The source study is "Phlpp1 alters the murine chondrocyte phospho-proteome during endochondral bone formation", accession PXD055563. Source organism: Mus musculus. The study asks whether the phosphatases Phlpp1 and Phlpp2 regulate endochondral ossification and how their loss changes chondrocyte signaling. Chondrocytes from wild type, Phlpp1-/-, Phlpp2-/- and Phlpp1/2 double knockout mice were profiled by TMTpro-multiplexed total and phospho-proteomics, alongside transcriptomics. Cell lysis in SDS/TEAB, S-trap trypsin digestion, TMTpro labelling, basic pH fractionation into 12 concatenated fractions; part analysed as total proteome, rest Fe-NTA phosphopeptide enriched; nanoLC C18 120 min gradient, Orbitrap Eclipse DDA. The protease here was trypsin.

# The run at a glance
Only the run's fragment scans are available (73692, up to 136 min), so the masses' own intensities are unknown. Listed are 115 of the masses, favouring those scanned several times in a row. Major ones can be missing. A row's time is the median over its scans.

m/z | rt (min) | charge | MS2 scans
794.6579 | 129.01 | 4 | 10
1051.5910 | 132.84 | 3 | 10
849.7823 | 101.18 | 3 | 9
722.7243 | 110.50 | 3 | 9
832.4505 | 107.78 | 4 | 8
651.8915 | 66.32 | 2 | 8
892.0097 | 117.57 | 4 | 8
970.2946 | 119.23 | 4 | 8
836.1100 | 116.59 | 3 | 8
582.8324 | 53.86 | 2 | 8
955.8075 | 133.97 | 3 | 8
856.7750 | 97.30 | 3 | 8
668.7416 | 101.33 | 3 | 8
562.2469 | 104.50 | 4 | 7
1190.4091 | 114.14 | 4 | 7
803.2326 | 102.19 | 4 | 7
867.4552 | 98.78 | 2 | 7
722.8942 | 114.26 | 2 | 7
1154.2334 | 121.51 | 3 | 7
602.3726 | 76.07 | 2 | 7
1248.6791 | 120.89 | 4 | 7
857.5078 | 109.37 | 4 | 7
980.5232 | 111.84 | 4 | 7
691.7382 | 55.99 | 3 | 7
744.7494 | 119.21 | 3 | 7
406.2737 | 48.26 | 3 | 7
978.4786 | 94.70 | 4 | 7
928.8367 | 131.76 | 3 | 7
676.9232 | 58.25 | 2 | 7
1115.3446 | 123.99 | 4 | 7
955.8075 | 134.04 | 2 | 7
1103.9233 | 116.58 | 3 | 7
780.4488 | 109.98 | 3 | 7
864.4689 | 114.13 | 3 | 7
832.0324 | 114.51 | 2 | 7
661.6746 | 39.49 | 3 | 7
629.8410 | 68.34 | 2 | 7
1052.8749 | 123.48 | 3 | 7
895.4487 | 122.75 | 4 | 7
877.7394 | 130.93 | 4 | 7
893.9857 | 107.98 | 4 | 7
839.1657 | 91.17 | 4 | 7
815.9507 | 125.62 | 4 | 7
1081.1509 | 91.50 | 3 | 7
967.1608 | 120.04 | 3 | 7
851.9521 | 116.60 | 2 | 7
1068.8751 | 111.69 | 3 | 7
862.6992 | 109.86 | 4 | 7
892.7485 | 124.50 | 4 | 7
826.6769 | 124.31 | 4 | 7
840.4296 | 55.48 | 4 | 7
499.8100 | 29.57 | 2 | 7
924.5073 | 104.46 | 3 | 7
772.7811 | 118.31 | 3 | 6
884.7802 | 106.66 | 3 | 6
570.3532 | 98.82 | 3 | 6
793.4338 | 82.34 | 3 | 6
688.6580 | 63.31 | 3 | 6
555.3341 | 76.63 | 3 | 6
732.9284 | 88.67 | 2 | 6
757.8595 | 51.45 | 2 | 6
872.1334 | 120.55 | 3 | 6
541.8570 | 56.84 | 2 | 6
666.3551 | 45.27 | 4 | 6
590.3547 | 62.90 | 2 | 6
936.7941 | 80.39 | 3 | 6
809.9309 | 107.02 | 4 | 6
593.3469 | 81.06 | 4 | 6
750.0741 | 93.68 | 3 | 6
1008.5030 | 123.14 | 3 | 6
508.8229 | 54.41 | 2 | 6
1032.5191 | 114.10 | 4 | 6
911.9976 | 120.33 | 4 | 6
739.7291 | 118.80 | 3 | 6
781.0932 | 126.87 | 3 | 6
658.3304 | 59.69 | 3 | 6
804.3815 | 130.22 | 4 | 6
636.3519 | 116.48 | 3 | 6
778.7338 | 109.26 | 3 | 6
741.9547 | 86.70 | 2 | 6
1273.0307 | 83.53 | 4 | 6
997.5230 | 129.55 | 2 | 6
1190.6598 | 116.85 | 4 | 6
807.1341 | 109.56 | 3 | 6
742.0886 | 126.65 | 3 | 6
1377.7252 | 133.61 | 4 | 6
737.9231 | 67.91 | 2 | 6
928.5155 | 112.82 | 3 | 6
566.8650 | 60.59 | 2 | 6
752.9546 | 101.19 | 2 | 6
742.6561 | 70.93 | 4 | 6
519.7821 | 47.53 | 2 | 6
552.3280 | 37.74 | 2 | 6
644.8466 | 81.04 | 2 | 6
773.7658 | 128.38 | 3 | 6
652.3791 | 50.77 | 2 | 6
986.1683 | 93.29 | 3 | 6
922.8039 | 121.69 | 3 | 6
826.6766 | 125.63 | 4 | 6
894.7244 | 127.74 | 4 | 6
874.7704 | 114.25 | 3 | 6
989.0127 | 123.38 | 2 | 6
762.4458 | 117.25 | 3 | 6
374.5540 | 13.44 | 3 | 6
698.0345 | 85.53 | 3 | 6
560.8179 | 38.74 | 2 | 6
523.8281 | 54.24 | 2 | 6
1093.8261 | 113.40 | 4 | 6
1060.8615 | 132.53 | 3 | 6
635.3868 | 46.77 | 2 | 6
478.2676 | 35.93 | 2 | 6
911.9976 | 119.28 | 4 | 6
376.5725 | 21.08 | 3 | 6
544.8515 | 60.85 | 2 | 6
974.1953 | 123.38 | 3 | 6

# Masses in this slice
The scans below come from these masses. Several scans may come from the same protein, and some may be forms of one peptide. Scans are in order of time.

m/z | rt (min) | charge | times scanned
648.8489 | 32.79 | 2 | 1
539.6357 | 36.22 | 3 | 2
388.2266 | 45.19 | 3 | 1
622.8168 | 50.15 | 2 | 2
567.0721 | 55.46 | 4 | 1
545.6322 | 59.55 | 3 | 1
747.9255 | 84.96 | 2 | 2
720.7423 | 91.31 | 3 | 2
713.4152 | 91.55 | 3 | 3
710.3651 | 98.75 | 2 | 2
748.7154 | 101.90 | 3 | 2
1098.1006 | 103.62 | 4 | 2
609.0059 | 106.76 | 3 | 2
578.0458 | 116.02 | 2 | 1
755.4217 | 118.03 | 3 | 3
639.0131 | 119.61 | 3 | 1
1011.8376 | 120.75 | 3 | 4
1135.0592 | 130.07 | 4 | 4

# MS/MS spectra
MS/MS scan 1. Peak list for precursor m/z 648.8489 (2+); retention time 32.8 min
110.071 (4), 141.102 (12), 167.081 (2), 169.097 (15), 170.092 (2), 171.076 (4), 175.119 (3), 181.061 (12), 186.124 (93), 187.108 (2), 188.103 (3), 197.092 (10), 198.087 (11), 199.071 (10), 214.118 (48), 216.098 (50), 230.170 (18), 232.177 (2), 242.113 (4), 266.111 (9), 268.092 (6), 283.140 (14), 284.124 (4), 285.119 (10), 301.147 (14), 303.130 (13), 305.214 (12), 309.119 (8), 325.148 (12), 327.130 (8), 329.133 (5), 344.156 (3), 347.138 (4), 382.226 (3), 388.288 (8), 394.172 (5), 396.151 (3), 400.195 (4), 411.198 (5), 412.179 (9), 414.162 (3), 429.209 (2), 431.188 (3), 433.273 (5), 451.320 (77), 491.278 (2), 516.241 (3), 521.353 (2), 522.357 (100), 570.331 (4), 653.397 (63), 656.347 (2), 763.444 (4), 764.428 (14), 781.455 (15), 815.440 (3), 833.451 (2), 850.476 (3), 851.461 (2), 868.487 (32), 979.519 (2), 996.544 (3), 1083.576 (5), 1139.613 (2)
Match: NVSQSQMAK(tmtpro)
Match confidence: 0.99
From: Signal recognition particle subunit SRP54 (Srp54, P14576)
Assigned peaks:
| m/z | ion |
|---|---|
| 451.320 | y1 |
| 522.357 | y2 |
| 653.397 | y3 |
| 781.455 | y4 |
| 868.487 | y5 |
| 996.544 | y6 |
| 1083.576 | y7 |
| 214.118 | b2 |
| 301.147 | b3 |
| 429.209 | b4 |
| 516.241 | b5 |
| 763.444 | y4-H2O |
| 764.428 | y4-NH3 |
| 850.476 | y5-H2O |
| 851.461 | y5-NH3 |
| 979.519 | y6-NH3 |
| 197.092 | b2-NH3 |
| 283.140 | b3-H2O |
| 284.124 | b3-NH3 |
| 411.198 | b4-H2O |
| 412.179 | b4-NH3 |
| 186.124 | a2 |
| 169.097 | internal-VS-H2O |
| 187.108 | internal-VS |
| 188.103 | internal-SQ-CO |
| 198.087 | internal-SQ-H2O |
| 216.098 | internal-SQ |
| 285.119 | internal-SQS-H2O |
| 303.130 | internal-SQS |
| 344.156 | internal-QSQ |
| 347.138 | internal-SQM |
| 431.188 | internal-SQSQ |
| 305.214 | cleaved tag |

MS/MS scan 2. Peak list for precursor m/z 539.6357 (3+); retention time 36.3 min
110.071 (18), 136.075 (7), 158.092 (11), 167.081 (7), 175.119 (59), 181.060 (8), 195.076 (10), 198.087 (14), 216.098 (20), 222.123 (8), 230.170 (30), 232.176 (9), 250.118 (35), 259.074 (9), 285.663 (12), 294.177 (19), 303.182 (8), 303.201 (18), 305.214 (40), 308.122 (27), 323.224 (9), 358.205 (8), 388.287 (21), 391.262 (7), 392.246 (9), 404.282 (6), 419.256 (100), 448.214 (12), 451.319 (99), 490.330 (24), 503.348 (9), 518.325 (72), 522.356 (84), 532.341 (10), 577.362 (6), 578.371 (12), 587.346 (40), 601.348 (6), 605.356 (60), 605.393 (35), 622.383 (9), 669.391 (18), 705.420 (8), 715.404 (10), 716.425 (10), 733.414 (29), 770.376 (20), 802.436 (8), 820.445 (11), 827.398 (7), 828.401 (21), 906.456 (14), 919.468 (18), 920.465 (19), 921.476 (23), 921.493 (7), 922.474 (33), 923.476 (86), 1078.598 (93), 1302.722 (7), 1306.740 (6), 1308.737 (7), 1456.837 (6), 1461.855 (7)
Match: (tmtpro)-NVSQSQM(ox)AK(tmtpro)
Match confidence: 0.99
From: Signal recognition particle subunit SRP54 (Srp54, P14576)
Assigned peaks:
| m/z | ion |
|---|---|
| 451.319 | y1 |
| 522.356 | y2 |
| 669.391 | y3 |
| 419.256 | b1 |
| 518.325 | b2 |
| 605.356 | b3 |
| 733.414 | b4 |
| 820.445 | b5 |
| 605.393 | y3-CH4SO |
| 587.346 | b3-H2O |
| 715.404 | b4-H2O |
| 802.436 | b5-H2O |
| 391.262 | a1 |
| 490.330 | a2 |
| 577.362 | a3 |
| 705.420 | a4 |
| 305.214 | cleaved tag |

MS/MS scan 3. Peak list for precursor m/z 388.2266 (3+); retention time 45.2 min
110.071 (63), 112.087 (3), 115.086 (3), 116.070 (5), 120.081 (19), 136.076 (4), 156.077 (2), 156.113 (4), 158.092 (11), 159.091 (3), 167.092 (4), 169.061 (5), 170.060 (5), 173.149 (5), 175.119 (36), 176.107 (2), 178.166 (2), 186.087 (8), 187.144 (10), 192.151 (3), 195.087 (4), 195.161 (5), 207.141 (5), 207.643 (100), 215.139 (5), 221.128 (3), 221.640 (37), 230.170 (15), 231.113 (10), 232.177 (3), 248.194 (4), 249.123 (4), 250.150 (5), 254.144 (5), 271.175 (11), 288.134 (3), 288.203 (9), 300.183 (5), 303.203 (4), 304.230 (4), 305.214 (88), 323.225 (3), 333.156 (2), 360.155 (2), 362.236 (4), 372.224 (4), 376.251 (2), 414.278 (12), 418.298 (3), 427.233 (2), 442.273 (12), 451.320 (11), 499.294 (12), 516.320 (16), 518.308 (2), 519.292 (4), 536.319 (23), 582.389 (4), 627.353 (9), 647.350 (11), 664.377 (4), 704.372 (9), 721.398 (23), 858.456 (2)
Match: (tmtpro)-HGQFTLR
Match confidence: 0.99
From: Signal recognition particle subunit SRP54 (Srp54, P14576)
Assigned peaks:
| m/z | ion |
|---|---|
| 175.119 | y1 |
| 288.203 | y2 |
| 536.319 | y4 |
| 664.377 | y5 |
| 721.398 | y6 |
| 442.273 | b1 |
| 221.640 | b1++ |
| 499.294 | b2 |
| 250.150 | b2++ |
| 627.353 | b3 |
| 158.092 | y1-NH3 |
| 271.175 | y2-NH3 |
| 372.224 | y3-NH3 |
| 518.308 | y4-H2O |
| 519.292 | y4-NH3 |
| 647.350 | y5-NH3 |
| 704.372 | y6-NH3 |
| 414.278 | a1 |
| 186.087 | internal-GQ |
| 187.144 | internal-TL-CO |
| 215.139 | internal-TL |
| 221.128 | internal-FT-CO |
| 231.113 | internal-FT-H2O |
| 249.123 | internal-FT |
| 333.156 | internal-GQF |
| 110.071 | Imm-H |
| 112.087 | Imm-R-NH3 |
| 120.081 | Imm-F |
| 305.214 | cleaved tag |

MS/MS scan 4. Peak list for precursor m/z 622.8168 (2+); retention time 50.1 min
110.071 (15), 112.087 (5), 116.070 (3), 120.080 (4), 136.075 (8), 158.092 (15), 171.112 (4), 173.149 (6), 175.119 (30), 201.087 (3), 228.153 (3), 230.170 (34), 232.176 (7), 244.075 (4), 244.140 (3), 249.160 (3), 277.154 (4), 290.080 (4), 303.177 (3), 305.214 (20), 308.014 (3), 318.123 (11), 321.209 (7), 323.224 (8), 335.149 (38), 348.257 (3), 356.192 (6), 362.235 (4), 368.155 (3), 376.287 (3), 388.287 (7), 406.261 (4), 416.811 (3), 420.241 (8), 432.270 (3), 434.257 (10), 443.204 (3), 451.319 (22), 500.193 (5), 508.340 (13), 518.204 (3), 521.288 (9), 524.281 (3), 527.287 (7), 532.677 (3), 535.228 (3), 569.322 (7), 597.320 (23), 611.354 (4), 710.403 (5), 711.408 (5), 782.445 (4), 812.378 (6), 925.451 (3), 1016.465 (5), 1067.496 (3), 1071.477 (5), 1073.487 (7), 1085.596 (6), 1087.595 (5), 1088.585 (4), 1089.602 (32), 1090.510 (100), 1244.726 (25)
Match: (tmtpro)-EYLAEC(cam)R
Match confidence: 0.95
From: Paternally-expressed gene 3 protein (Peg3, Q3URU2)
Assigned peaks:
| m/z | ion |
|---|---|
| 175.119 | y1 |
| 335.149 | y2 |
| 535.228 | y4 |
| 434.257 | b1 |
| 597.320 | b2 |
| 710.403 | b3 |
| 158.092 | y1-NH3 |
| 318.123 | y2-NH3 |
| 518.204 | y4-NH3 |
| 406.261 | a1 |
| 569.322 | a2 |
| 112.087 | Imm-R-NH3 |
| 136.075 | Imm-Y |
| 305.214 | cleaved tag |

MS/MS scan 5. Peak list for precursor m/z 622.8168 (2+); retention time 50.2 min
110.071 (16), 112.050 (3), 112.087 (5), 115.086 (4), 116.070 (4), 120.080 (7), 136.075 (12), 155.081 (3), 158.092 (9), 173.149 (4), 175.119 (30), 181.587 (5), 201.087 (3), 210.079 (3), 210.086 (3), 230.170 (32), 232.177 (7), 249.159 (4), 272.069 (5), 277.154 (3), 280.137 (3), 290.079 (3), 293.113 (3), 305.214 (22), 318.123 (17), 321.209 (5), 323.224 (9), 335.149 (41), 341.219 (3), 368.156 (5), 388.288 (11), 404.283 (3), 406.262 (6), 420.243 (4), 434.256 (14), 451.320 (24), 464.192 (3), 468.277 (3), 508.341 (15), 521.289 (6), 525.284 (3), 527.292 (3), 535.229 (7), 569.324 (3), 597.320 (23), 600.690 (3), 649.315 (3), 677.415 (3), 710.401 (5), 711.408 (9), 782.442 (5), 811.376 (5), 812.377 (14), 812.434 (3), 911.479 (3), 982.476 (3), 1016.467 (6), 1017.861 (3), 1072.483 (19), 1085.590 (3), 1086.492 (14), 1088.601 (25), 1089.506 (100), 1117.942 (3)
The same precursor as scan 4 and at about the same time. The peaks in common include scan 4's b1, b2, b3, y1, y2 and y4.
Match: (tmtpro)-EYLAEC(cam)R
Match confidence: 0.99
From: Paternally-expressed gene 3 protein (Peg3, Q3URU2)
Assigned peaks:
| m/z | ion |
|---|---|
| 175.119 | y1 |
| 335.149 | y2 |
| 464.192 | y3 |
| 535.229 | y4 |
| 811.376 | y6 |
| 434.256 | b1 |
| 597.320 | b2 |
| 710.401 | b3 |
| 158.092 | y1-NH3 |
| 318.123 | y2-NH3 |
| 406.262 | a1 |
| 569.324 | a2 |
| 112.087 | Imm-R-NH3 |
| 136.075 | Imm-Y |
| 305.214 | cleaved tag |

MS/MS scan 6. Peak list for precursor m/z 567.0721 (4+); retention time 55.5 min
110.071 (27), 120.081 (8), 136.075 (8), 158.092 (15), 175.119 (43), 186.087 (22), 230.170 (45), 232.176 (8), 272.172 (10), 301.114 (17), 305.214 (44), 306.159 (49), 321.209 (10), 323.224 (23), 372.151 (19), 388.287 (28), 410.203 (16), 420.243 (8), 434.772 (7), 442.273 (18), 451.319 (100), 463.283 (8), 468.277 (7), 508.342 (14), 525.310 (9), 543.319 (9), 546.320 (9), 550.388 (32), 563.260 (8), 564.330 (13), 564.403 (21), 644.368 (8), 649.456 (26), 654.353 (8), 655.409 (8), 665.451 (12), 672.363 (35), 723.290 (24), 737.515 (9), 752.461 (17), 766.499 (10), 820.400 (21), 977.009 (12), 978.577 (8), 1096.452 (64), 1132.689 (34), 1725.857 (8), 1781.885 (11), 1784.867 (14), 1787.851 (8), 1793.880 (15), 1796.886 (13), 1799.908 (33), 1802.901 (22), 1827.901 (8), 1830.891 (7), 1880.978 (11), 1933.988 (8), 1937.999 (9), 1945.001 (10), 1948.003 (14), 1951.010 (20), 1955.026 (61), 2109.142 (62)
Match: (tmtpro)-K(tmtpro)K(tmtpro)PFEC(cam)GAEMR
Match confidence: 0.99
From: Paternally-expressed gene 3 protein (Peg3, Q3URU2)
Assigned peaks:
| m/z | ion |
|---|---|
| 175.119 | y1 |
| 306.159 | y2 |
| 563.260 | y5 |
| 723.290 | y6 |
| 1096.452 | y9 |
| 737.515 | b1 |
| 158.092 | y1-NH3 |
| 120.081 | Imm-F |
| 305.214 | cleaved tag |

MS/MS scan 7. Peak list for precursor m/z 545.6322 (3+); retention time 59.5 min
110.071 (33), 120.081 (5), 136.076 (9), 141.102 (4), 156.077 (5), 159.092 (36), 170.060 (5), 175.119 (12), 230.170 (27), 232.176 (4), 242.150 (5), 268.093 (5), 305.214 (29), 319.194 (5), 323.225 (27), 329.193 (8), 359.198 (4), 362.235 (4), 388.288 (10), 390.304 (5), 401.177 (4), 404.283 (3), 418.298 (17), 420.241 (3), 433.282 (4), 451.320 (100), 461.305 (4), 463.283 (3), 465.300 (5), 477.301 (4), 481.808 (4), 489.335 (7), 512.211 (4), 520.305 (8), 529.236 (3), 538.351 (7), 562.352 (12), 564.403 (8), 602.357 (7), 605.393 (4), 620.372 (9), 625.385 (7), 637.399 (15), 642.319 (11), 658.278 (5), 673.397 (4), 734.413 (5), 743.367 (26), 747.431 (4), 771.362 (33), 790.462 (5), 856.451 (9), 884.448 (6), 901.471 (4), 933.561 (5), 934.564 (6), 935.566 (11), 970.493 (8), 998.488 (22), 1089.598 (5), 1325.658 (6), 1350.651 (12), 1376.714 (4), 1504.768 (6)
Match: IQERDELNWK(tmtpro)
Match confidence: 0.99
From: Alpha-2-macroglobulin receptor-associated protein (Lrpap1, P55302)
Assigned peaks:
| m/z | ion |
|---|---|
| 451.320 | y1 |
| 637.399 | y2 |
| 242.150 | b2 |
| 642.319 | b5 |
| 771.362 | b6 |
| 884.448 | b7 |
| 998.488 | b8 |
| 620.372 | y2-NH3 |
| 734.413 | y3-NH3 |
| 1376.714 | y8-NH3 |
| 1504.768 | y9-NH3 |
| 743.367 | a6 |
| 856.451 | a7 |
| 970.493 | a8 |
| 401.177 | internal-ERD |
| 529.236 | internal-QERD |
| 159.092 | Imm-W |
| 305.214 | cleaved tag |

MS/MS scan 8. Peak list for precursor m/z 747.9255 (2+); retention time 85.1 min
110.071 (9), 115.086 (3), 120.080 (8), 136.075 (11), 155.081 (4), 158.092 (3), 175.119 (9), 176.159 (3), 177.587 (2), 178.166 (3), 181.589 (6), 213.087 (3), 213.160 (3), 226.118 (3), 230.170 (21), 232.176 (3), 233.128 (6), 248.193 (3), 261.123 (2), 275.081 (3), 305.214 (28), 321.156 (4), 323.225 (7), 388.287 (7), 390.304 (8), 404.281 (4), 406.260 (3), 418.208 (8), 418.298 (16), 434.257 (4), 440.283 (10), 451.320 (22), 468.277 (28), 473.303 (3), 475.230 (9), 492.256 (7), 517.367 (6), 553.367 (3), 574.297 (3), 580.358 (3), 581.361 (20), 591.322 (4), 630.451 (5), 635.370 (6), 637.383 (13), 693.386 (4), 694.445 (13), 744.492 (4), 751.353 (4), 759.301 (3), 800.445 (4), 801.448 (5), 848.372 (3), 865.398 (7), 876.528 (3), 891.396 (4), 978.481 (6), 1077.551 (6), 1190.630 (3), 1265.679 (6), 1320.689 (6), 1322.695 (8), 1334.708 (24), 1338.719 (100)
Match: (tmtpro)-LVLNC(cam)VGPYR
Match confidence: 0.99
From: Saccharopine dehydrogenase-like oxidoreductase (Sccpdh, Q8R127)
Assigned peaks:
| m/z | ion |
|---|---|
| 175.119 | y1 |
| 492.256 | y4 |
| 591.322 | y5 |
| 751.353 | y6 |
| 865.398 | y7 |
| 978.481 | y8 |
| 1077.551 | y9 |
| 418.298 | b1 |
| 517.367 | b2 |
| 630.451 | b3 |
| 744.492 | b4 |
| 158.092 | y1-NH3 |
| 321.156 | y2-NH3 |
| 418.208 | y3-NH3 |
| 475.230 | y4-NH3 |
| 574.297 | y5-NH3 |
| 848.372 | y7-NH3 |
| 390.304 | a1 |
| 136.075 | Imm-Y |
| 305.214 | cleaved tag |

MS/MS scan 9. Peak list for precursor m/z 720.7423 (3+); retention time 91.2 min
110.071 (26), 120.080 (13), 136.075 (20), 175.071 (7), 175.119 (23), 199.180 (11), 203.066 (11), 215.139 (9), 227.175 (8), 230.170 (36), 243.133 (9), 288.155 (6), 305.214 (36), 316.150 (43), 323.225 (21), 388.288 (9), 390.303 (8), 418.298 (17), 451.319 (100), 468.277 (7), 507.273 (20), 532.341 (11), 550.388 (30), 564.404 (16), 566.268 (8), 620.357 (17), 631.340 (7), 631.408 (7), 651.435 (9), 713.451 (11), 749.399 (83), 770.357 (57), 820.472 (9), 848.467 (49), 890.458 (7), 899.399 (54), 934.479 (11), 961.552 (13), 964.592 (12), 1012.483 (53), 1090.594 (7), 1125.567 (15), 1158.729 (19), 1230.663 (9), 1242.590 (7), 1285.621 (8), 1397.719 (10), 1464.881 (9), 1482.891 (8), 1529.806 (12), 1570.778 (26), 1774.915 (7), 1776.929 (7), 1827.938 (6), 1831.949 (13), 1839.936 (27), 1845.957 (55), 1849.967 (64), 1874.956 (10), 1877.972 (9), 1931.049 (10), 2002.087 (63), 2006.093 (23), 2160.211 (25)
Match: no reliable match

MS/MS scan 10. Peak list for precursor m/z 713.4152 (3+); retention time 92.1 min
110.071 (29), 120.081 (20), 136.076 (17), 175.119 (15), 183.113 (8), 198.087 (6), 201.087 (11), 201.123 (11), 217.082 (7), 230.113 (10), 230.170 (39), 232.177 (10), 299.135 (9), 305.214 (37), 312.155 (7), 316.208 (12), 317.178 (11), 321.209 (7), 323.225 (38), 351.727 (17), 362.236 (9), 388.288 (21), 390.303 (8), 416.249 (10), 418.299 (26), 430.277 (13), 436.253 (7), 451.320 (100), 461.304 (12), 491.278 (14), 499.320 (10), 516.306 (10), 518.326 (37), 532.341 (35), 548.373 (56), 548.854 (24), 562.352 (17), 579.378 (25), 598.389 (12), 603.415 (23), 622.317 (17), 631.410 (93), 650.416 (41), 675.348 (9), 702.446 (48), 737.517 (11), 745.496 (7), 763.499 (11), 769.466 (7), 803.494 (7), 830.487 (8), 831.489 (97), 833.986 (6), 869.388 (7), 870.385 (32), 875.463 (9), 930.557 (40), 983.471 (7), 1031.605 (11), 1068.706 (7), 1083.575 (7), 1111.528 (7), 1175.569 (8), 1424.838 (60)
Match: (tmtpro)-LNVAEVTQSEIAQK(tmtpro)
Match confidence: 0.99
From: Alpha-parvin (Parva, Q9EPC1)
Assigned peaks:
| m/z | ion |
|---|---|
| 451.320 | y1 |
| 579.378 | y2 |
| 650.416 | y3 |
| 763.499 | y4 |
| 418.299 | b1 |
| 532.341 | b2 |
| 631.410 | b3 |
| 702.446 | b4 |
| 831.489 | b5 |
| 930.557 | b6 |
| 1031.605 | b7 |
| 562.352 | y2-NH3 |
| 390.303 | a1 |
| 603.415 | a3 |
| 803.494 | a5 |
| 183.113 | internal-VT-H2O |
| 201.087 | internal-AE |
| 201.123 | internal-VT |
| 217.082 | internal-SE |
| 230.113 | internal-TQ |
| 305.214 | cleaved tag |

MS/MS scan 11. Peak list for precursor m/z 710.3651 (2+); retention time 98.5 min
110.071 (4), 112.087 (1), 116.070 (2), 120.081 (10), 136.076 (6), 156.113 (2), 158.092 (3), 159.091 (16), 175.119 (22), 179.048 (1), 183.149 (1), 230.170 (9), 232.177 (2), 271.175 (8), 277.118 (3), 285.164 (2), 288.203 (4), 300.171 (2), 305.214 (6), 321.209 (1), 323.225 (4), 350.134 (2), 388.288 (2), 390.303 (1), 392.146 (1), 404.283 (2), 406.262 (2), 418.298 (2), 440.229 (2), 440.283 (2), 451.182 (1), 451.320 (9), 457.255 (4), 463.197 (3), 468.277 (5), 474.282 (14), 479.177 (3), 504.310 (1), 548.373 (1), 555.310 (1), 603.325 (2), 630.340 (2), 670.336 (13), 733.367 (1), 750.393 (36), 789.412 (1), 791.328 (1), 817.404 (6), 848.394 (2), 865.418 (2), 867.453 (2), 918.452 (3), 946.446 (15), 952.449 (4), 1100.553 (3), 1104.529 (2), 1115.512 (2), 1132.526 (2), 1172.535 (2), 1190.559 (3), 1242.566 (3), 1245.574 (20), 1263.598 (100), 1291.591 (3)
Match: (tmtpro)-YSDFEWLR
Match confidence: 0.99
From: Sorting nexin-3 (Snx3, O70492)
Assigned peaks:
| m/z | ion |
|---|---|
| 175.119 | y1 |
| 288.203 | y2 |
| 474.282 | y3 |
| 603.325 | y4 |
| 750.393 | y5 |
| 865.418 | y6 |
| 952.449 | y7 |
| 468.277 | b1 |
| 555.310 | b2 |
| 670.336 | b3 |
| 817.404 | b4 |
| 946.446 | b5 |
| 1132.526 | b6 |
| 158.092 | y1-NH3 |
| 271.175 | y2-NH3 |
| 457.255 | y3-NH3 |
| 733.367 | y5-NH3 |
| 848.394 | y6-NH3 |
| 440.283 | a1 |
| 789.412 | a4 |
| 918.452 | a5 |
| 1104.529 | a6 |
| 277.118 | internal-FE |
| 300.171 | internal-WL |
| 350.134 | internal-SDF |
| 392.146 | internal-DFE |
| 463.197 | internal-FEW |
| 479.177 | internal-SDFE |
| 112.087 | Imm-R-NH3 |
| 120.081 | Imm-F |
| 136.076 | Imm-Y |
| 159.091 | Imm-W |
| 305.214 | cleaved tag |

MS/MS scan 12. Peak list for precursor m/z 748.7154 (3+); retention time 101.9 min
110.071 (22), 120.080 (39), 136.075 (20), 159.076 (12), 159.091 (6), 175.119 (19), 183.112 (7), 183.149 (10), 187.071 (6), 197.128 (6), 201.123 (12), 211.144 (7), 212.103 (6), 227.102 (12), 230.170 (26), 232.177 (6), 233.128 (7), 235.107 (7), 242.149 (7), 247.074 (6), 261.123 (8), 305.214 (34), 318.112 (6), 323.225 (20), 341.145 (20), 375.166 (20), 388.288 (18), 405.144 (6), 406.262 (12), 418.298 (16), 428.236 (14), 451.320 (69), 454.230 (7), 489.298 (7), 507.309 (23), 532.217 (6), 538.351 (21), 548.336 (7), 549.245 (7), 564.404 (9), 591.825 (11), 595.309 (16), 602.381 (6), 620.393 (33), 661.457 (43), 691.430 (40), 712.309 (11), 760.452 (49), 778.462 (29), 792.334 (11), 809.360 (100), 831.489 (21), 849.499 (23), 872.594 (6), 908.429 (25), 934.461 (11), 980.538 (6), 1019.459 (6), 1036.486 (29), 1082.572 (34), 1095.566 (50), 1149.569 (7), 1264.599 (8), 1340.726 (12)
Match: (tmtpro)-TTLASAMDIQVPYNMER
Match confidence: 0.99
From: Threonine synthase-like 2 (Thnsl2, Q80W22)
Assigned peaks:
| m/z | ion |
|---|---|
| 175.119 | y1 |
| 549.245 | y4 |
| 712.309 | y5 |
| 809.360 | y6 |
| 908.429 | y7 |
| 1036.486 | y8 |
| 1149.569 | y9 |
| 1264.599 | y10 |
| 406.262 | b1 |
| 507.309 | b2 |
| 620.393 | b3 |
| 691.430 | b4 |
| 778.462 | b5 |
| 849.499 | b6 |
| 980.538 | b7 |
| 1095.566 | b8 |
| 532.217 | y4-NH3 |
| 792.334 | y6-NH3 |
| 1019.459 | y8-NH3 |
| 489.298 | b2-H2O |
| 602.381 | b3-H2O |
| 760.452 | b5-H2O |
| 831.489 | b6-H2O |
| 159.076 | internal-AS |
| 197.128 | internal-VP |
| 233.128 | internal-PY-CO |
| 242.149 | internal-IQ |
| 247.074 | internal-MD |
| 261.123 | internal-PY |
| 318.112 | internal-AMD |
| 375.166 | internal-PYN |
| 405.144 | internal-SAMD |
| 136.075 | Imm-Y |
| 305.214 | cleaved tag |

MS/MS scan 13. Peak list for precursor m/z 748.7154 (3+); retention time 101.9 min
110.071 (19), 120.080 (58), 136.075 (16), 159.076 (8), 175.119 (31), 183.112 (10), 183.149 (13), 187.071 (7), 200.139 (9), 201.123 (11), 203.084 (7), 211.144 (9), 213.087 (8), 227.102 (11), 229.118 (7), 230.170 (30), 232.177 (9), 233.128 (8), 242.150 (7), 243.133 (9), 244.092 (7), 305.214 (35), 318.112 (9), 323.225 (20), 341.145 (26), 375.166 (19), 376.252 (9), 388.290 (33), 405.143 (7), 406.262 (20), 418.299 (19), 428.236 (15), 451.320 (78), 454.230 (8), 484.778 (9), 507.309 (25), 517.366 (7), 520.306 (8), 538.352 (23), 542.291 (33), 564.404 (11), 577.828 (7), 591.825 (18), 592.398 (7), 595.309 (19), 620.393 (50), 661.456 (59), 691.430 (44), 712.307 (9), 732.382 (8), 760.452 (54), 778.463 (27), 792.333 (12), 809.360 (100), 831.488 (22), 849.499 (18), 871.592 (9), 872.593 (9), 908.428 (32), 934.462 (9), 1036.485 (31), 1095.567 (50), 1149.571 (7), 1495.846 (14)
Same precursor as scan 12 and at about the same time. Recurring here: scan 12's b6, b8, y1, y5, y6, y7, y8 and y9.
Match: (tmtpro)-TTLASAMDIQVPYNMER
Match confidence: 0.99
From: Threonine synthase-like 2 (Thnsl2, Q80W22)
Assigned peaks:
| m/z | ion |
|---|---|
| 175.119 | y1 |
| 712.307 | y5 |
| 809.360 | y6 |
| 908.428 | y7 |
| 1036.485 | y8 |
| 1149.571 | y9 |
| 406.262 | b1 |
| 507.309 | b2 |
| 620.393 | b3 |
| 691.430 | b4 |
| 778.463 | b5 |
| 849.499 | b6 |
| 1095.567 | b8 |
| 792.333 | y6-NH3 |
| 760.452 | b5-H2O |
| 831.488 | b6-H2O |
| 592.398 | a3 |
| 159.076 | internal-AS |
| 201.123 | internal-DI-CO |
| 203.084 | internal-AM |
| 229.118 | internal-DI |
| 242.150 | internal-IQ |
| 318.112 | internal-AMD |
| 375.166 | internal-PYN |
| 405.143 | internal-SAMD |
| 136.075 | Imm-Y |
| 305.214 | cleaved tag |

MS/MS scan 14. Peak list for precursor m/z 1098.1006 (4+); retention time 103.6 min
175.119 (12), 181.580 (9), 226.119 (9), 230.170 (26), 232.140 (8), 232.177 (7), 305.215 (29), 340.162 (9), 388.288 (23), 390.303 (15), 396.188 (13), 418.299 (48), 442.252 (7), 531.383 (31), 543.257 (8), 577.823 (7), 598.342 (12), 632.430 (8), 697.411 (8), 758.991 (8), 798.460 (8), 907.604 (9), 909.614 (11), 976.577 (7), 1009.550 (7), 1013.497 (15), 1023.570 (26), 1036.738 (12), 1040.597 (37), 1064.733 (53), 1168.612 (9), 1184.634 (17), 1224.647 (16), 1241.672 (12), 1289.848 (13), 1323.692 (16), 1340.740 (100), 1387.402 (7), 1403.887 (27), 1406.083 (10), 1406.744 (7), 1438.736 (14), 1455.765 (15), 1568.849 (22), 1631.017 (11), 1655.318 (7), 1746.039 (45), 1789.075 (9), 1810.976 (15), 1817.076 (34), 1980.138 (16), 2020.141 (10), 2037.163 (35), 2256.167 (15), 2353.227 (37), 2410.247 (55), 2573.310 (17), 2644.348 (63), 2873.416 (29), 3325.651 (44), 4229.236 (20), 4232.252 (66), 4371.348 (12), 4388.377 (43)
Match: (tmtpro)-LITK(tmtpro)PQNLNDAYGPPSNFLEIDVSNPQTVGVGR(me)GR
Match confidence: 0.85
From: Sorting nexin-3 (Snx3, O70492)
Assigned peaks:
| m/z | ion |
|---|---|
| 175.119 | y1 |
| 232.140 | y2 |
| 1040.597 | y10 |
| 577.823 | y11++ |
| 1241.672 | y12 |
| 1340.740 | y13 |
| 1455.765 | y14 |
| 1568.849 | y15 |
| 1810.976 | y17 |
| 2256.167 | y21 |
| 2353.227 | y22 |
| 2410.247 | y23 |
| 2573.310 | y24 |
| 2644.348 | y25 |
| 2873.416 | y27 |
| 3325.651 | y31 |
| 418.299 | b1 |
| 531.383 | b2 |
| 632.430 | b3 |
| 1064.733 | b4 |
| 1289.848 | b6 |
| 1403.887 | b7 |
| 758.991 | b8++ |
| 1631.017 | b9 |
| 1746.039 | b10 |
| 1817.076 | b11 |
| 1980.138 | b12 |
| 2037.163 | b13 |
| 442.252 | y4-NH3 |
| 598.342 | y6-NH3 |
| 697.411 | y7-NH3 |
| 798.460 | y8-NH3 |
| 1023.570 | y10-NH3 |
| 1224.647 | y12-NH3 |
| 1438.736 | y14-NH3 |
| 1168.612 | y22-NH3++ |
| 2020.141 | b13-NH3 |
| 390.303 | a1 |
| 1036.738 | a4 |
| 1789.075 | a11 |
| 226.119 | internal-PQ |
| 340.162 | internal-PQN |
| 396.188 | internal-PPSN |
| 543.257 | internal-PPSNF |
| 305.215 | cleaved tag |

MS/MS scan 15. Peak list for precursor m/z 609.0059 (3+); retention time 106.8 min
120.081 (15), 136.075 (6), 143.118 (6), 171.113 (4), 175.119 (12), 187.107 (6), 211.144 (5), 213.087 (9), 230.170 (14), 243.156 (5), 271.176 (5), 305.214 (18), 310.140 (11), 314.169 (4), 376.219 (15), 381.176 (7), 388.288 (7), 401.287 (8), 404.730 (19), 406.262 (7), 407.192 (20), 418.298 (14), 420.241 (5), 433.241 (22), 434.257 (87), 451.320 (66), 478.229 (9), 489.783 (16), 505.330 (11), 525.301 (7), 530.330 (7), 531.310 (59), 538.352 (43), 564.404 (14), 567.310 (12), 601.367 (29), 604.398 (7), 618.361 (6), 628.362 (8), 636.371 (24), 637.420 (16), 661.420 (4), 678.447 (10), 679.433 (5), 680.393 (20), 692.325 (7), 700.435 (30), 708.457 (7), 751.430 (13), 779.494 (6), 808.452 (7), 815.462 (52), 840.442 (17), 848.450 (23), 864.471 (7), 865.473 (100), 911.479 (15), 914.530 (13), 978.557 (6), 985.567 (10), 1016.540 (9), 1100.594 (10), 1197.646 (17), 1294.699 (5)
Match: (tmtpro)-EPPPDAVDVAELLR
Match confidence: 0.99
From: Malonyl-CoA-acyl carrier protein transacylase, mitochondrial (Mcat, Q8R3F5)
Assigned peaks:
| m/z | ion |
|---|---|
| 175.119 | y1 |
| 401.287 | y3 |
| 530.330 | y4 |
| 601.367 | y5 |
| 700.435 | y6 |
| 815.462 | y7 |
| 914.530 | y8 |
| 985.567 | y9 |
| 1100.594 | y10 |
| 1197.646 | y11 |
| 1294.699 | y12 |
| 434.257 | b1 |
| 531.310 | b2 |
| 628.362 | b3 |
| 840.442 | b5 |
| 911.479 | b6 |
| 271.176 | y2-NH3 |
| 406.262 | a1 |
| 310.140 | internal-PPD |
| 314.169 | internal-VDV |
| 381.176 | internal-PPDA |
| 407.192 | internal-PPPD |
| 478.229 | internal-PPPDA |
| 305.214 | cleaved tag |

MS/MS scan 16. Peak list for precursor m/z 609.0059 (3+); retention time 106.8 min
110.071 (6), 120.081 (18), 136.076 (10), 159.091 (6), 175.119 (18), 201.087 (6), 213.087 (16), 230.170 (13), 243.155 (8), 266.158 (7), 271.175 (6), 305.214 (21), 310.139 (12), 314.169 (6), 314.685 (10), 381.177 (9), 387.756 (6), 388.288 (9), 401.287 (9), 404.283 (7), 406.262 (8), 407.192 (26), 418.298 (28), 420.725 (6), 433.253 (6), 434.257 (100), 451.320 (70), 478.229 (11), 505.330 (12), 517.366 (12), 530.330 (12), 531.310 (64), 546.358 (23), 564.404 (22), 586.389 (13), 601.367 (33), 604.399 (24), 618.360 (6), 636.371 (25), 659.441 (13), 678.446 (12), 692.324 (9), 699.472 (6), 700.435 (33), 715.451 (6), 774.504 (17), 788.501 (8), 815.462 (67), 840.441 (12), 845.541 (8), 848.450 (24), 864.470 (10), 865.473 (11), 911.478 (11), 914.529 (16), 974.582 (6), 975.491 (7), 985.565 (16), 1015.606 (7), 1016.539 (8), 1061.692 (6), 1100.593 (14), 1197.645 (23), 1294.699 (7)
The same precursor as scan 15 and at about the same time. Recurring here: that scan's y5, y6, y7, y8, y9, y10, y11 and y12.
Match: (tmtpro)-EPPPDAVDVAELLR
Match confidence: 0.99
From: Malonyl-CoA-acyl carrier protein transacylase, mitochondrial (Mcat, Q8R3F5)
Assigned peaks:
| m/z | ion |
|---|---|
| 175.119 | y1 |
| 401.287 | y3 |
| 530.330 | y4 |
| 601.367 | y5 |
| 700.435 | y6 |
| 815.462 | y7 |
| 914.529 | y8 |
| 985.565 | y9 |
| 1100.593 | y10 |
| 1197.645 | y11 |
| 1294.699 | y12 |
| 434.257 | b1 |
| 531.310 | b2 |
| 840.441 | b5 |
| 911.478 | b6 |
| 271.175 | y2-NH3 |
| 406.262 | a1 |
| 201.087 | internal-AE |
| 213.087 | internal-PD |
| 310.139 | internal-PPD |
| 314.169 | internal-VDV |
| 381.177 | internal-PPDA |
| 407.192 | internal-PPPD |
| 478.229 | internal-PPPDA |
| 305.214 | cleaved tag |

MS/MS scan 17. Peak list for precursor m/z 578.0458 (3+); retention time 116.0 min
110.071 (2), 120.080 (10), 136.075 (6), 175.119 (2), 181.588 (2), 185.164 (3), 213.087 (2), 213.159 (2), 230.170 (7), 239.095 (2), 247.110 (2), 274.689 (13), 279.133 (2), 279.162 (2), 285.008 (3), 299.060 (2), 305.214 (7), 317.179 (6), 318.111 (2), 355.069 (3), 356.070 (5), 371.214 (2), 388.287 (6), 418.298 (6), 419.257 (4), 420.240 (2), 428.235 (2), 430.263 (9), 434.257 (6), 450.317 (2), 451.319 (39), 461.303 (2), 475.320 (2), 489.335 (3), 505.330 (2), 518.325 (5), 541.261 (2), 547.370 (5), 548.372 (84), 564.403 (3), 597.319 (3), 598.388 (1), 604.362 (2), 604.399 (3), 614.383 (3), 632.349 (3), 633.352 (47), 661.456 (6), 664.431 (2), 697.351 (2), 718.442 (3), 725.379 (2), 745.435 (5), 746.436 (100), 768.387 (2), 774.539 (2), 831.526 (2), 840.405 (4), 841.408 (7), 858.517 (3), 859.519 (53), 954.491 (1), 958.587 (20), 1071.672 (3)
Match: (tmtpro)-NVDIIVLLPK(tmtpro)
Match confidence: 0.99
From: Threonine synthase-like 2 (Thnsl2, Q80W22)
Assigned peaks:
| m/z | ion |
|---|---|
| 451.319 | y1 |
| 548.372 | y2 |
| 274.689 | y2++ |
| 661.456 | y3 |
| 774.539 | y4 |
| 419.257 | b1 |
| 518.325 | b2 |
| 633.352 | b3 |
| 746.436 | b4 |
| 859.519 | b5 |
| 958.587 | b6 |
| 1071.672 | b7 |
| 718.442 | a4 |
| 831.526 | a5 |
| 185.164 | internal-IV-CO |
| 213.159 | internal-IV |
| 305.214 | cleaved tag |

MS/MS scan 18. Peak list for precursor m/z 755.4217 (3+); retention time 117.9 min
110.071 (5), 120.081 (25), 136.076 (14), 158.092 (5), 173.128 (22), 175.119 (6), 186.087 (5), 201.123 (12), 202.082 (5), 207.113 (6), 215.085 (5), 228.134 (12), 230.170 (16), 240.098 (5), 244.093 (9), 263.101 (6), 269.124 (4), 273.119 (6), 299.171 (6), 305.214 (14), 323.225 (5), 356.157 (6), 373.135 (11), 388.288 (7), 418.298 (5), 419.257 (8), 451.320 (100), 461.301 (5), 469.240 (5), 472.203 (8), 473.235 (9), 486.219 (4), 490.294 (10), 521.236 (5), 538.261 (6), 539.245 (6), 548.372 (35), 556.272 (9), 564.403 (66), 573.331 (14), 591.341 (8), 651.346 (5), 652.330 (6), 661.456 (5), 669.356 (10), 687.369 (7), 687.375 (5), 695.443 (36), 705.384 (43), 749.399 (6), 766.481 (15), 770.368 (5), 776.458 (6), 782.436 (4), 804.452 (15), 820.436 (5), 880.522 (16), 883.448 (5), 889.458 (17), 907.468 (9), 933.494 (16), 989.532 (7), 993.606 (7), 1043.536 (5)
Match: SLSNATIINEEVLNAMLK(tmtpro)
Match confidence: 0.99
From: Signal recognition particle subunit SRP54 (Srp54, P14576)
Assigned peaks:
| m/z | ion |
|---|---|
| 451.320 | y1 |
| 564.403 | y2 |
| 695.443 | y3 |
| 766.481 | y4 |
| 880.522 | y5 |
| 993.606 | y6 |
| 201.123 | b2 |
| 473.235 | b5 |
| 687.369 | b7 |
| 1043.536 | b10 |
| 556.272 | b6-H2O |
| 669.356 | b7-H2O |
| 782.436 | b8-H2O |
| 173.128 | a2 |
| 158.092 | internal-NA-CO |
| 186.087 | internal-NA |
| 202.082 | internal-SN |
| 228.134 | internal-IN |
| 244.093 | internal-NE |
| 273.119 | internal-SNA |
| 299.171 | internal-LNA |
| 373.135 | internal-NEE |
| 472.203 | internal-NEEV |
| 486.219 | internal-INEE |
| 305.214 | cleaved tag |

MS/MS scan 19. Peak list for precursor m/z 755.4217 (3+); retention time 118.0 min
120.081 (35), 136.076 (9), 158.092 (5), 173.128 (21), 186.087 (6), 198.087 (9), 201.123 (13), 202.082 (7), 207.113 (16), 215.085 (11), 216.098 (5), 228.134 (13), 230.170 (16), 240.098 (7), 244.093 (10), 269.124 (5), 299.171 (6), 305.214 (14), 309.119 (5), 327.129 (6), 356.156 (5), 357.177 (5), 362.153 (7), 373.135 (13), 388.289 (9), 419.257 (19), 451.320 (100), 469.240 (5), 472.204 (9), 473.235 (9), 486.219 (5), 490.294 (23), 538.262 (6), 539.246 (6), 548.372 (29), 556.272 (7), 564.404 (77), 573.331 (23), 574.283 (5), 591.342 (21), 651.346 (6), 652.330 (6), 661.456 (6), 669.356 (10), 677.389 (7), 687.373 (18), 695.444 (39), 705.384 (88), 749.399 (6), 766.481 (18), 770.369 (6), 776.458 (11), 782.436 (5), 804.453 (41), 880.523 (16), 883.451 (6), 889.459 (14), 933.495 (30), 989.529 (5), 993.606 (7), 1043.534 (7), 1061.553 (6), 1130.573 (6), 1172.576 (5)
Same precursor as scan 18 and at about the same time. Recurring here: scan 18's b7, b10, y1, y2, y3, y4, y5 and y6.
Match: SLSNATIINEEVLNAMLK(tmtpro)
Match confidence: 0.99
From: Signal recognition particle subunit SRP54 (Srp54, P14576)
Assigned peaks:
| m/z | ion |
|---|---|
| 451.320 | y1 |
| 564.404 | y2 |
| 695.444 | y3 |
| 766.481 | y4 |
| 880.523 | y5 |
| 993.606 | y6 |
| 201.123 | b2 |
| 473.235 | b5 |
| 574.283 | b6 |
| 687.373 | b7 |
| 1043.534 | b10 |
| 1172.576 | b11 |
| 556.272 | b6-H2O |
| 669.356 | b7-H2O |
| 782.436 | b8-H2O |
| 173.128 | a2 |
| 299.171 | internal-LNA |
| 357.177 | internal-INE |
| 373.135 | internal-NEE |
| 472.204 | internal-NEEV |
| 486.219 | internal-INEE |
| 305.214 | cleaved tag |

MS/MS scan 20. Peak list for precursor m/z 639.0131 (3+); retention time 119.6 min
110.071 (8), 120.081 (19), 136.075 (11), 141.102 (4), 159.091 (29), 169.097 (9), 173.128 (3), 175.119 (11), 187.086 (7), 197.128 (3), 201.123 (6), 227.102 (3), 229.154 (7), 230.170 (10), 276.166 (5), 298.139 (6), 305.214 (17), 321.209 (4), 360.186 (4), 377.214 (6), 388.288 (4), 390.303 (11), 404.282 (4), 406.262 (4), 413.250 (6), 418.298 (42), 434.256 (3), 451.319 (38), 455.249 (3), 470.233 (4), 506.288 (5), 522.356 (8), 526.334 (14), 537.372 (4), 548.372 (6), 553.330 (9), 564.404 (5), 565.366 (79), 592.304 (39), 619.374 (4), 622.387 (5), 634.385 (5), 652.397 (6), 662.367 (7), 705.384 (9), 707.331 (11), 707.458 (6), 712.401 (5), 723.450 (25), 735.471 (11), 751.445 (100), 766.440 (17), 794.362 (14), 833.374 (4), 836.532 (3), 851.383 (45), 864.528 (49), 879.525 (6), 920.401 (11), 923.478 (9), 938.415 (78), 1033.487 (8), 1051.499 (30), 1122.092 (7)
Match: (tmtpro)-IFWLLSGSDSQTTR
Match confidence: 0.99
From: Threonine synthase-like 2 (Thnsl2, Q80W22)
Assigned peaks:
| m/z | ion |
|---|---|
| 175.119 | y1 |
| 276.166 | y2 |
| 377.214 | y3 |
| 592.304 | y5 |
| 707.331 | y6 |
| 794.362 | y7 |
| 851.383 | y8 |
| 938.415 | y9 |
| 1051.499 | y10 |
| 418.298 | b1 |
| 565.366 | b2 |
| 751.445 | b3 |
| 864.528 | b4 |
| 360.186 | y3-NH3 |
| 833.374 | y8-H2O |
| 920.401 | y9-H2O |
| 1033.487 | y10-H2O |
| 390.303 | a1 |
| 537.372 | a2 |
| 723.450 | a3 |
| 836.532 | a4 |
| 173.128 | internal-LS-CO |
| 201.123 | internal-LS |
| 120.081 | Imm-F |
| 159.091 | Imm-W |
| 305.214 | cleaved tag |

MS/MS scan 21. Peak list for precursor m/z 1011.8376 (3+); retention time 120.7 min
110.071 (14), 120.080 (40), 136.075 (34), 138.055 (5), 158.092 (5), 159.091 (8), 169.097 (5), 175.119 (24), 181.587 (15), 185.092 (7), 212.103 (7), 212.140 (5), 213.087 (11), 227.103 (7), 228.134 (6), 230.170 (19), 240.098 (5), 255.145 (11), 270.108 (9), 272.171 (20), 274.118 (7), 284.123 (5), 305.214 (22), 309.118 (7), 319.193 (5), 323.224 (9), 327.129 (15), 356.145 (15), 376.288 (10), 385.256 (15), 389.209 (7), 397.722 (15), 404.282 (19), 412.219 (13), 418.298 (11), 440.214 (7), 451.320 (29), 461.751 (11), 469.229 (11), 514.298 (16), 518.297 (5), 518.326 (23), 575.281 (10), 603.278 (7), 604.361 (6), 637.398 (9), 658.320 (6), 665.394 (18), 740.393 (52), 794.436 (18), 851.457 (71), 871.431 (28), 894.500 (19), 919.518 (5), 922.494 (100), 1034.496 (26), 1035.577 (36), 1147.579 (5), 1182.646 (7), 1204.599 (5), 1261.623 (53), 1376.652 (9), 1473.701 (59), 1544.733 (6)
Match: (tmtpro)-VNFEGALFSGYAPDGGLYMPEELPR
Match confidence: 0.99
From: Threonine synthase-like 2 (Thnsl2, Q80W22)
Assigned peaks:
| m/z | ion |
|---|---|
| 175.119 | y1 |
| 272.171 | y2 |
| 385.256 | y3 |
| 514.298 | y4 |
| 740.393 | y6 |
| 871.431 | y7 |
| 1034.496 | y8 |
| 1147.579 | y9 |
| 1204.599 | y10 |
| 1261.623 | y11 |
| 1376.652 | y12 |
| 1473.701 | y13 |
| 1544.733 | y14 |
| 404.282 | b1 |
| 518.326 | b2 |
| 665.394 | b3 |
| 794.436 | b4 |
| 851.457 | b5 |
| 922.494 | b6 |
| 1035.577 | b7 |
| 1182.646 | b8 |
| 158.092 | y1-NH3 |
| 255.145 | y2-NH3 |
| 376.288 | a1 |
| 637.398 | a3 |
| 894.500 | a6 |
| 169.097 | internal-AP |
| 185.092 | internal-PD-CO |
| 213.087 | internal-PD |
| 227.103 | internal-PE |
| 228.134 | internal-GGL |
| 270.108 | internal-PDG |
| 284.123 | internal-APD |
| 327.129 | internal-PDGG |
| 356.145 | internal-PEE |
| 440.214 | internal-PDGGL |
| 469.229 | internal-PEEL |
| 603.278 | internal-PDGGLY |
| 120.080 | Imm-F |
| 136.075 | Imm-Y |
| 305.214 | cleaved tag |

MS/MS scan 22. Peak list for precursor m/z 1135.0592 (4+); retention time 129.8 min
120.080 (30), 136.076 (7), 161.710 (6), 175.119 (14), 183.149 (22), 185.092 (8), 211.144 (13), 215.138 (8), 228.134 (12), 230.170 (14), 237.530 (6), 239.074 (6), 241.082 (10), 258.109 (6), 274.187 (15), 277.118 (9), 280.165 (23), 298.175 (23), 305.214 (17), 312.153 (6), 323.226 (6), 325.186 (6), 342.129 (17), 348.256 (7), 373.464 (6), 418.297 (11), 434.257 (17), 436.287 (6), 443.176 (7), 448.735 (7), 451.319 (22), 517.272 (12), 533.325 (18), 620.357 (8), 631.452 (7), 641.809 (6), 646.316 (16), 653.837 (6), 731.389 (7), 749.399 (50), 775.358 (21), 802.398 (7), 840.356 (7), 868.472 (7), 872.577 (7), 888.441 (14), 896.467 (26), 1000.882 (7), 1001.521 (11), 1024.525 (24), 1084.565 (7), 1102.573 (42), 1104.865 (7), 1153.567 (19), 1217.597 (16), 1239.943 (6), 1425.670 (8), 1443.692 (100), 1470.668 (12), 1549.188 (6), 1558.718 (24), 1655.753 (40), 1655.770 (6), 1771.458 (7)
Match: (tmtpro)-EVSEFQEEGMNAINLPLSPISFELDPEDTLLEENEVR
Match confidence: 0.99
From: Alpha-parvin (Parva, Q9EPC1)
Assigned peaks:
| m/z | ion |
|---|---|
| 175.119 | y1 |
| 274.187 | y2 |
| 517.272 | y4 |
| 646.316 | y5 |
| 775.358 | y6 |
| 888.441 | y7 |
| 1001.521 | y8 |
| 1102.573 | y9 |
| 1217.597 | y10 |
| 1443.692 | y12 |
| 1558.718 | y13 |
| 434.257 | b1 |
| 533.325 | b2 |
| 620.357 | b3 |
| 749.399 | b4 |
| 896.467 | b5 |
| 1024.525 | b6 |
| 1153.567 | b7 |
| 1470.668 | b10 |
| 1655.753 | b12 |
| 1084.565 | y9-H2O |
| 731.389 | b4-H2O |
| 868.472 | a5 |
| 183.149 | internal-LP-CO |
| 185.092 | internal-SP |
| 211.144 | internal-LP |
| 215.138 | internal-TL |
| 228.134 | internal-IN |
| 258.109 | internal-QE |
| 277.118 | internal-EF |
| 280.165 | internal-PLS-H2O |
| 298.175 | internal-PLS |
| 325.186 | internal-NLP |
| 342.129 | internal-DPE |
| 443.176 | internal-PEDT |
| 120.080 | Imm-F |
| 305.214 | cleaved tag |

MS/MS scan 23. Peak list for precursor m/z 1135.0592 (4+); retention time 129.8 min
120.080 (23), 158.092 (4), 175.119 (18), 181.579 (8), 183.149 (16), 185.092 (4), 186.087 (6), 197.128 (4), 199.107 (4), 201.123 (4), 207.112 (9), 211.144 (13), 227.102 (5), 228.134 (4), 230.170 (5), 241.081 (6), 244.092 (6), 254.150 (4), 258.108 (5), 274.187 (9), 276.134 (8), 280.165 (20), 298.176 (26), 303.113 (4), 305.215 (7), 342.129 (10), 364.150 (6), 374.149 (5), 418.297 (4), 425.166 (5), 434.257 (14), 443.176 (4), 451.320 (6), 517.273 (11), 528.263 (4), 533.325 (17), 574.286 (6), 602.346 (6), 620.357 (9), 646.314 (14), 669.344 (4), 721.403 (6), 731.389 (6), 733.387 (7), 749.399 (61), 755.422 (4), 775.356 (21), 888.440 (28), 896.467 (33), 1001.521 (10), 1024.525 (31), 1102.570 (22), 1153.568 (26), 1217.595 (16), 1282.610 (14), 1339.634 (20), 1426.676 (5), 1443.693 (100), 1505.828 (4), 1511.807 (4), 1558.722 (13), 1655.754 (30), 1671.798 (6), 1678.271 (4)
Same precursor as scan 22 and at about the same time. The peaks in common include that scan's y5, y6, y7, y8, y9, y10, y12 and y13.
Match: (tmtpro)-EVSEFQEEGMNAINLPLSPISFELDPEDTLLEENEVR
Match confidence: 0.99
From: Alpha-parvin (Parva, Q9EPC1)
Assigned peaks:
| m/z | ion |
|---|---|
| 175.119 | y1 |
| 274.187 | y2 |
| 517.273 | y4 |
| 646.314 | y5 |
| 775.356 | y6 |
| 888.440 | y7 |
| 1001.521 | y8 |
| 1102.570 | y9 |
| 1217.595 | y10 |
| 1443.693 | y12 |
| 1558.722 | y13 |
| 1671.798 | y14 |
| 434.257 | b1 |
| 533.325 | b2 |
| 620.357 | b3 |
| 749.399 | b4 |
| 896.467 | b5 |
| 1024.525 | b6 |
| 1153.568 | b7 |
| 1282.610 | b8 |
| 1339.634 | b9 |
| 1655.754 | b12 |
| 158.092 | y1-NH3 |
| 1426.676 | y12-NH3 |
| 602.346 | b3-H2O |
| 731.389 | b4-H2O |
| 721.403 | a4 |
| 183.149 | internal-LP-CO |
| 185.092 | internal-SP |
| 186.087 | internal-NA |
| 199.107 | internal-PE-CO |
| 201.123 | internal-LS |
| 211.144 | internal-LP |
| 227.102 | internal-PE |
| 228.134 | internal-IN |
| 244.092 | internal-EN |
| 258.108 | internal-QE |
| 276.134 | internal-FQ |
| 280.165 | internal-PLS-H2O |
| 298.176 | internal-PLS |
| 303.113 | internal-GMN |
| 342.129 | internal-DPE |
| 364.150 | internal-SEF |
| 374.149 | internal-GMNA |
| 443.176 | internal-PEDT |
| 574.286 | internal-PISFE |
| 669.344 | internal-PEDTLL |
| 120.080 | Imm-F |
| 305.215 | cleaved tag |

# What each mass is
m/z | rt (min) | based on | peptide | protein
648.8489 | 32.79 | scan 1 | NVSQSQMAK(tmtpro) | Srp54
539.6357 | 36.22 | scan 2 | (tmtpro)-NVSQSQM(ox)AK(tmtpro) | Srp54
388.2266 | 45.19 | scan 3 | (tmtpro)-HGQFTLR | Srp54
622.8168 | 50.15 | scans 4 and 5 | (tmtpro)-EYLAEC(cam)R | Peg3
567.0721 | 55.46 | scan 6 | (tmtpro)-K(tmtpro)K(tmtpro)PFEC(cam)GAEMR | Peg3
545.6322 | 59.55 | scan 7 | IQERDELNWK(tmtpro) | Lrpap1
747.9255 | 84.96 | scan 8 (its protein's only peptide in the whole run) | (tmtpro)-LVLNC(cam)VGPYR | Sccpdh (rests on one peptide)
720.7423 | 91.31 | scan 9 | unassigned | -
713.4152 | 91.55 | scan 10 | (tmtpro)-LNVAEVTQSEIAQK(tmtpro) | Parva
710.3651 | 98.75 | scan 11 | (tmtpro)-YSDFEWLR | Snx3
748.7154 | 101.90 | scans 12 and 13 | (tmtpro)-TTLASAMDIQVPYNMER | Thnsl2
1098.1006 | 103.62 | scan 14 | (tmtpro)-LITK(tmtpro)PQNLNDAYGPPSNFLEIDVSNPQTVGVGR(me)GR | Snx3
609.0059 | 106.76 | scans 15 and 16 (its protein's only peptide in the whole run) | (tmtpro)-EPPPDAVDVAELLR | Mcat (rests on one peptide)
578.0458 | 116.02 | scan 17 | (tmtpro)-NVDIIVLLPK(tmtpro) | Thnsl2
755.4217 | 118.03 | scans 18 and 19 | SLSNATIINEEVLNAMLK(tmtpro) | Srp54
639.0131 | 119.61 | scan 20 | (tmtpro)-IFWLLSGSDSQTTR | Thnsl2
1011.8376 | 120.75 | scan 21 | (tmtpro)-VNFEGALFSGYAPDGGLYMPEELPR | Thnsl2
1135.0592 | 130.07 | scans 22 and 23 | (tmtpro)-EVSEFQEEGMNAINLPLSPISFELDPEDTLLEENEVR | Parva

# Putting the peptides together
- Scans 1, 2, 3, 18 and 19: 3 peptides of Signal recognition particle subunit SRP54 (Srp54, P14576). These scans cover residues 16-33, 324-330 and 449-457 of its 504 residues.
- Scans 4, 5 and 6: 2 peptides of Paternally-expressed gene 3 protein (Peg3, Q3URU2). These scans cover residues 289-299 and 403-409 of its 1571 residues.
- Scans 10, 22 and 23: 2 peptides of Alpha-parvin (Parva, Q9EPC1). These scans cover residues 45-81 and 141-154 of its 372 residues.
- Scans 11 and 14: 2 peptides of Sorting nexin-3 (Snx3, O70492). These scans cover residues 11-45 and 71-78 of its 162 residues.
- Scans 12, 13, 17, 20 and 21: 4 peptides of Threonine synthase-like 2 (Thnsl2, Q80W22). These scans cover residues 13-37, 158-167 and 308-338 of its 483 residues.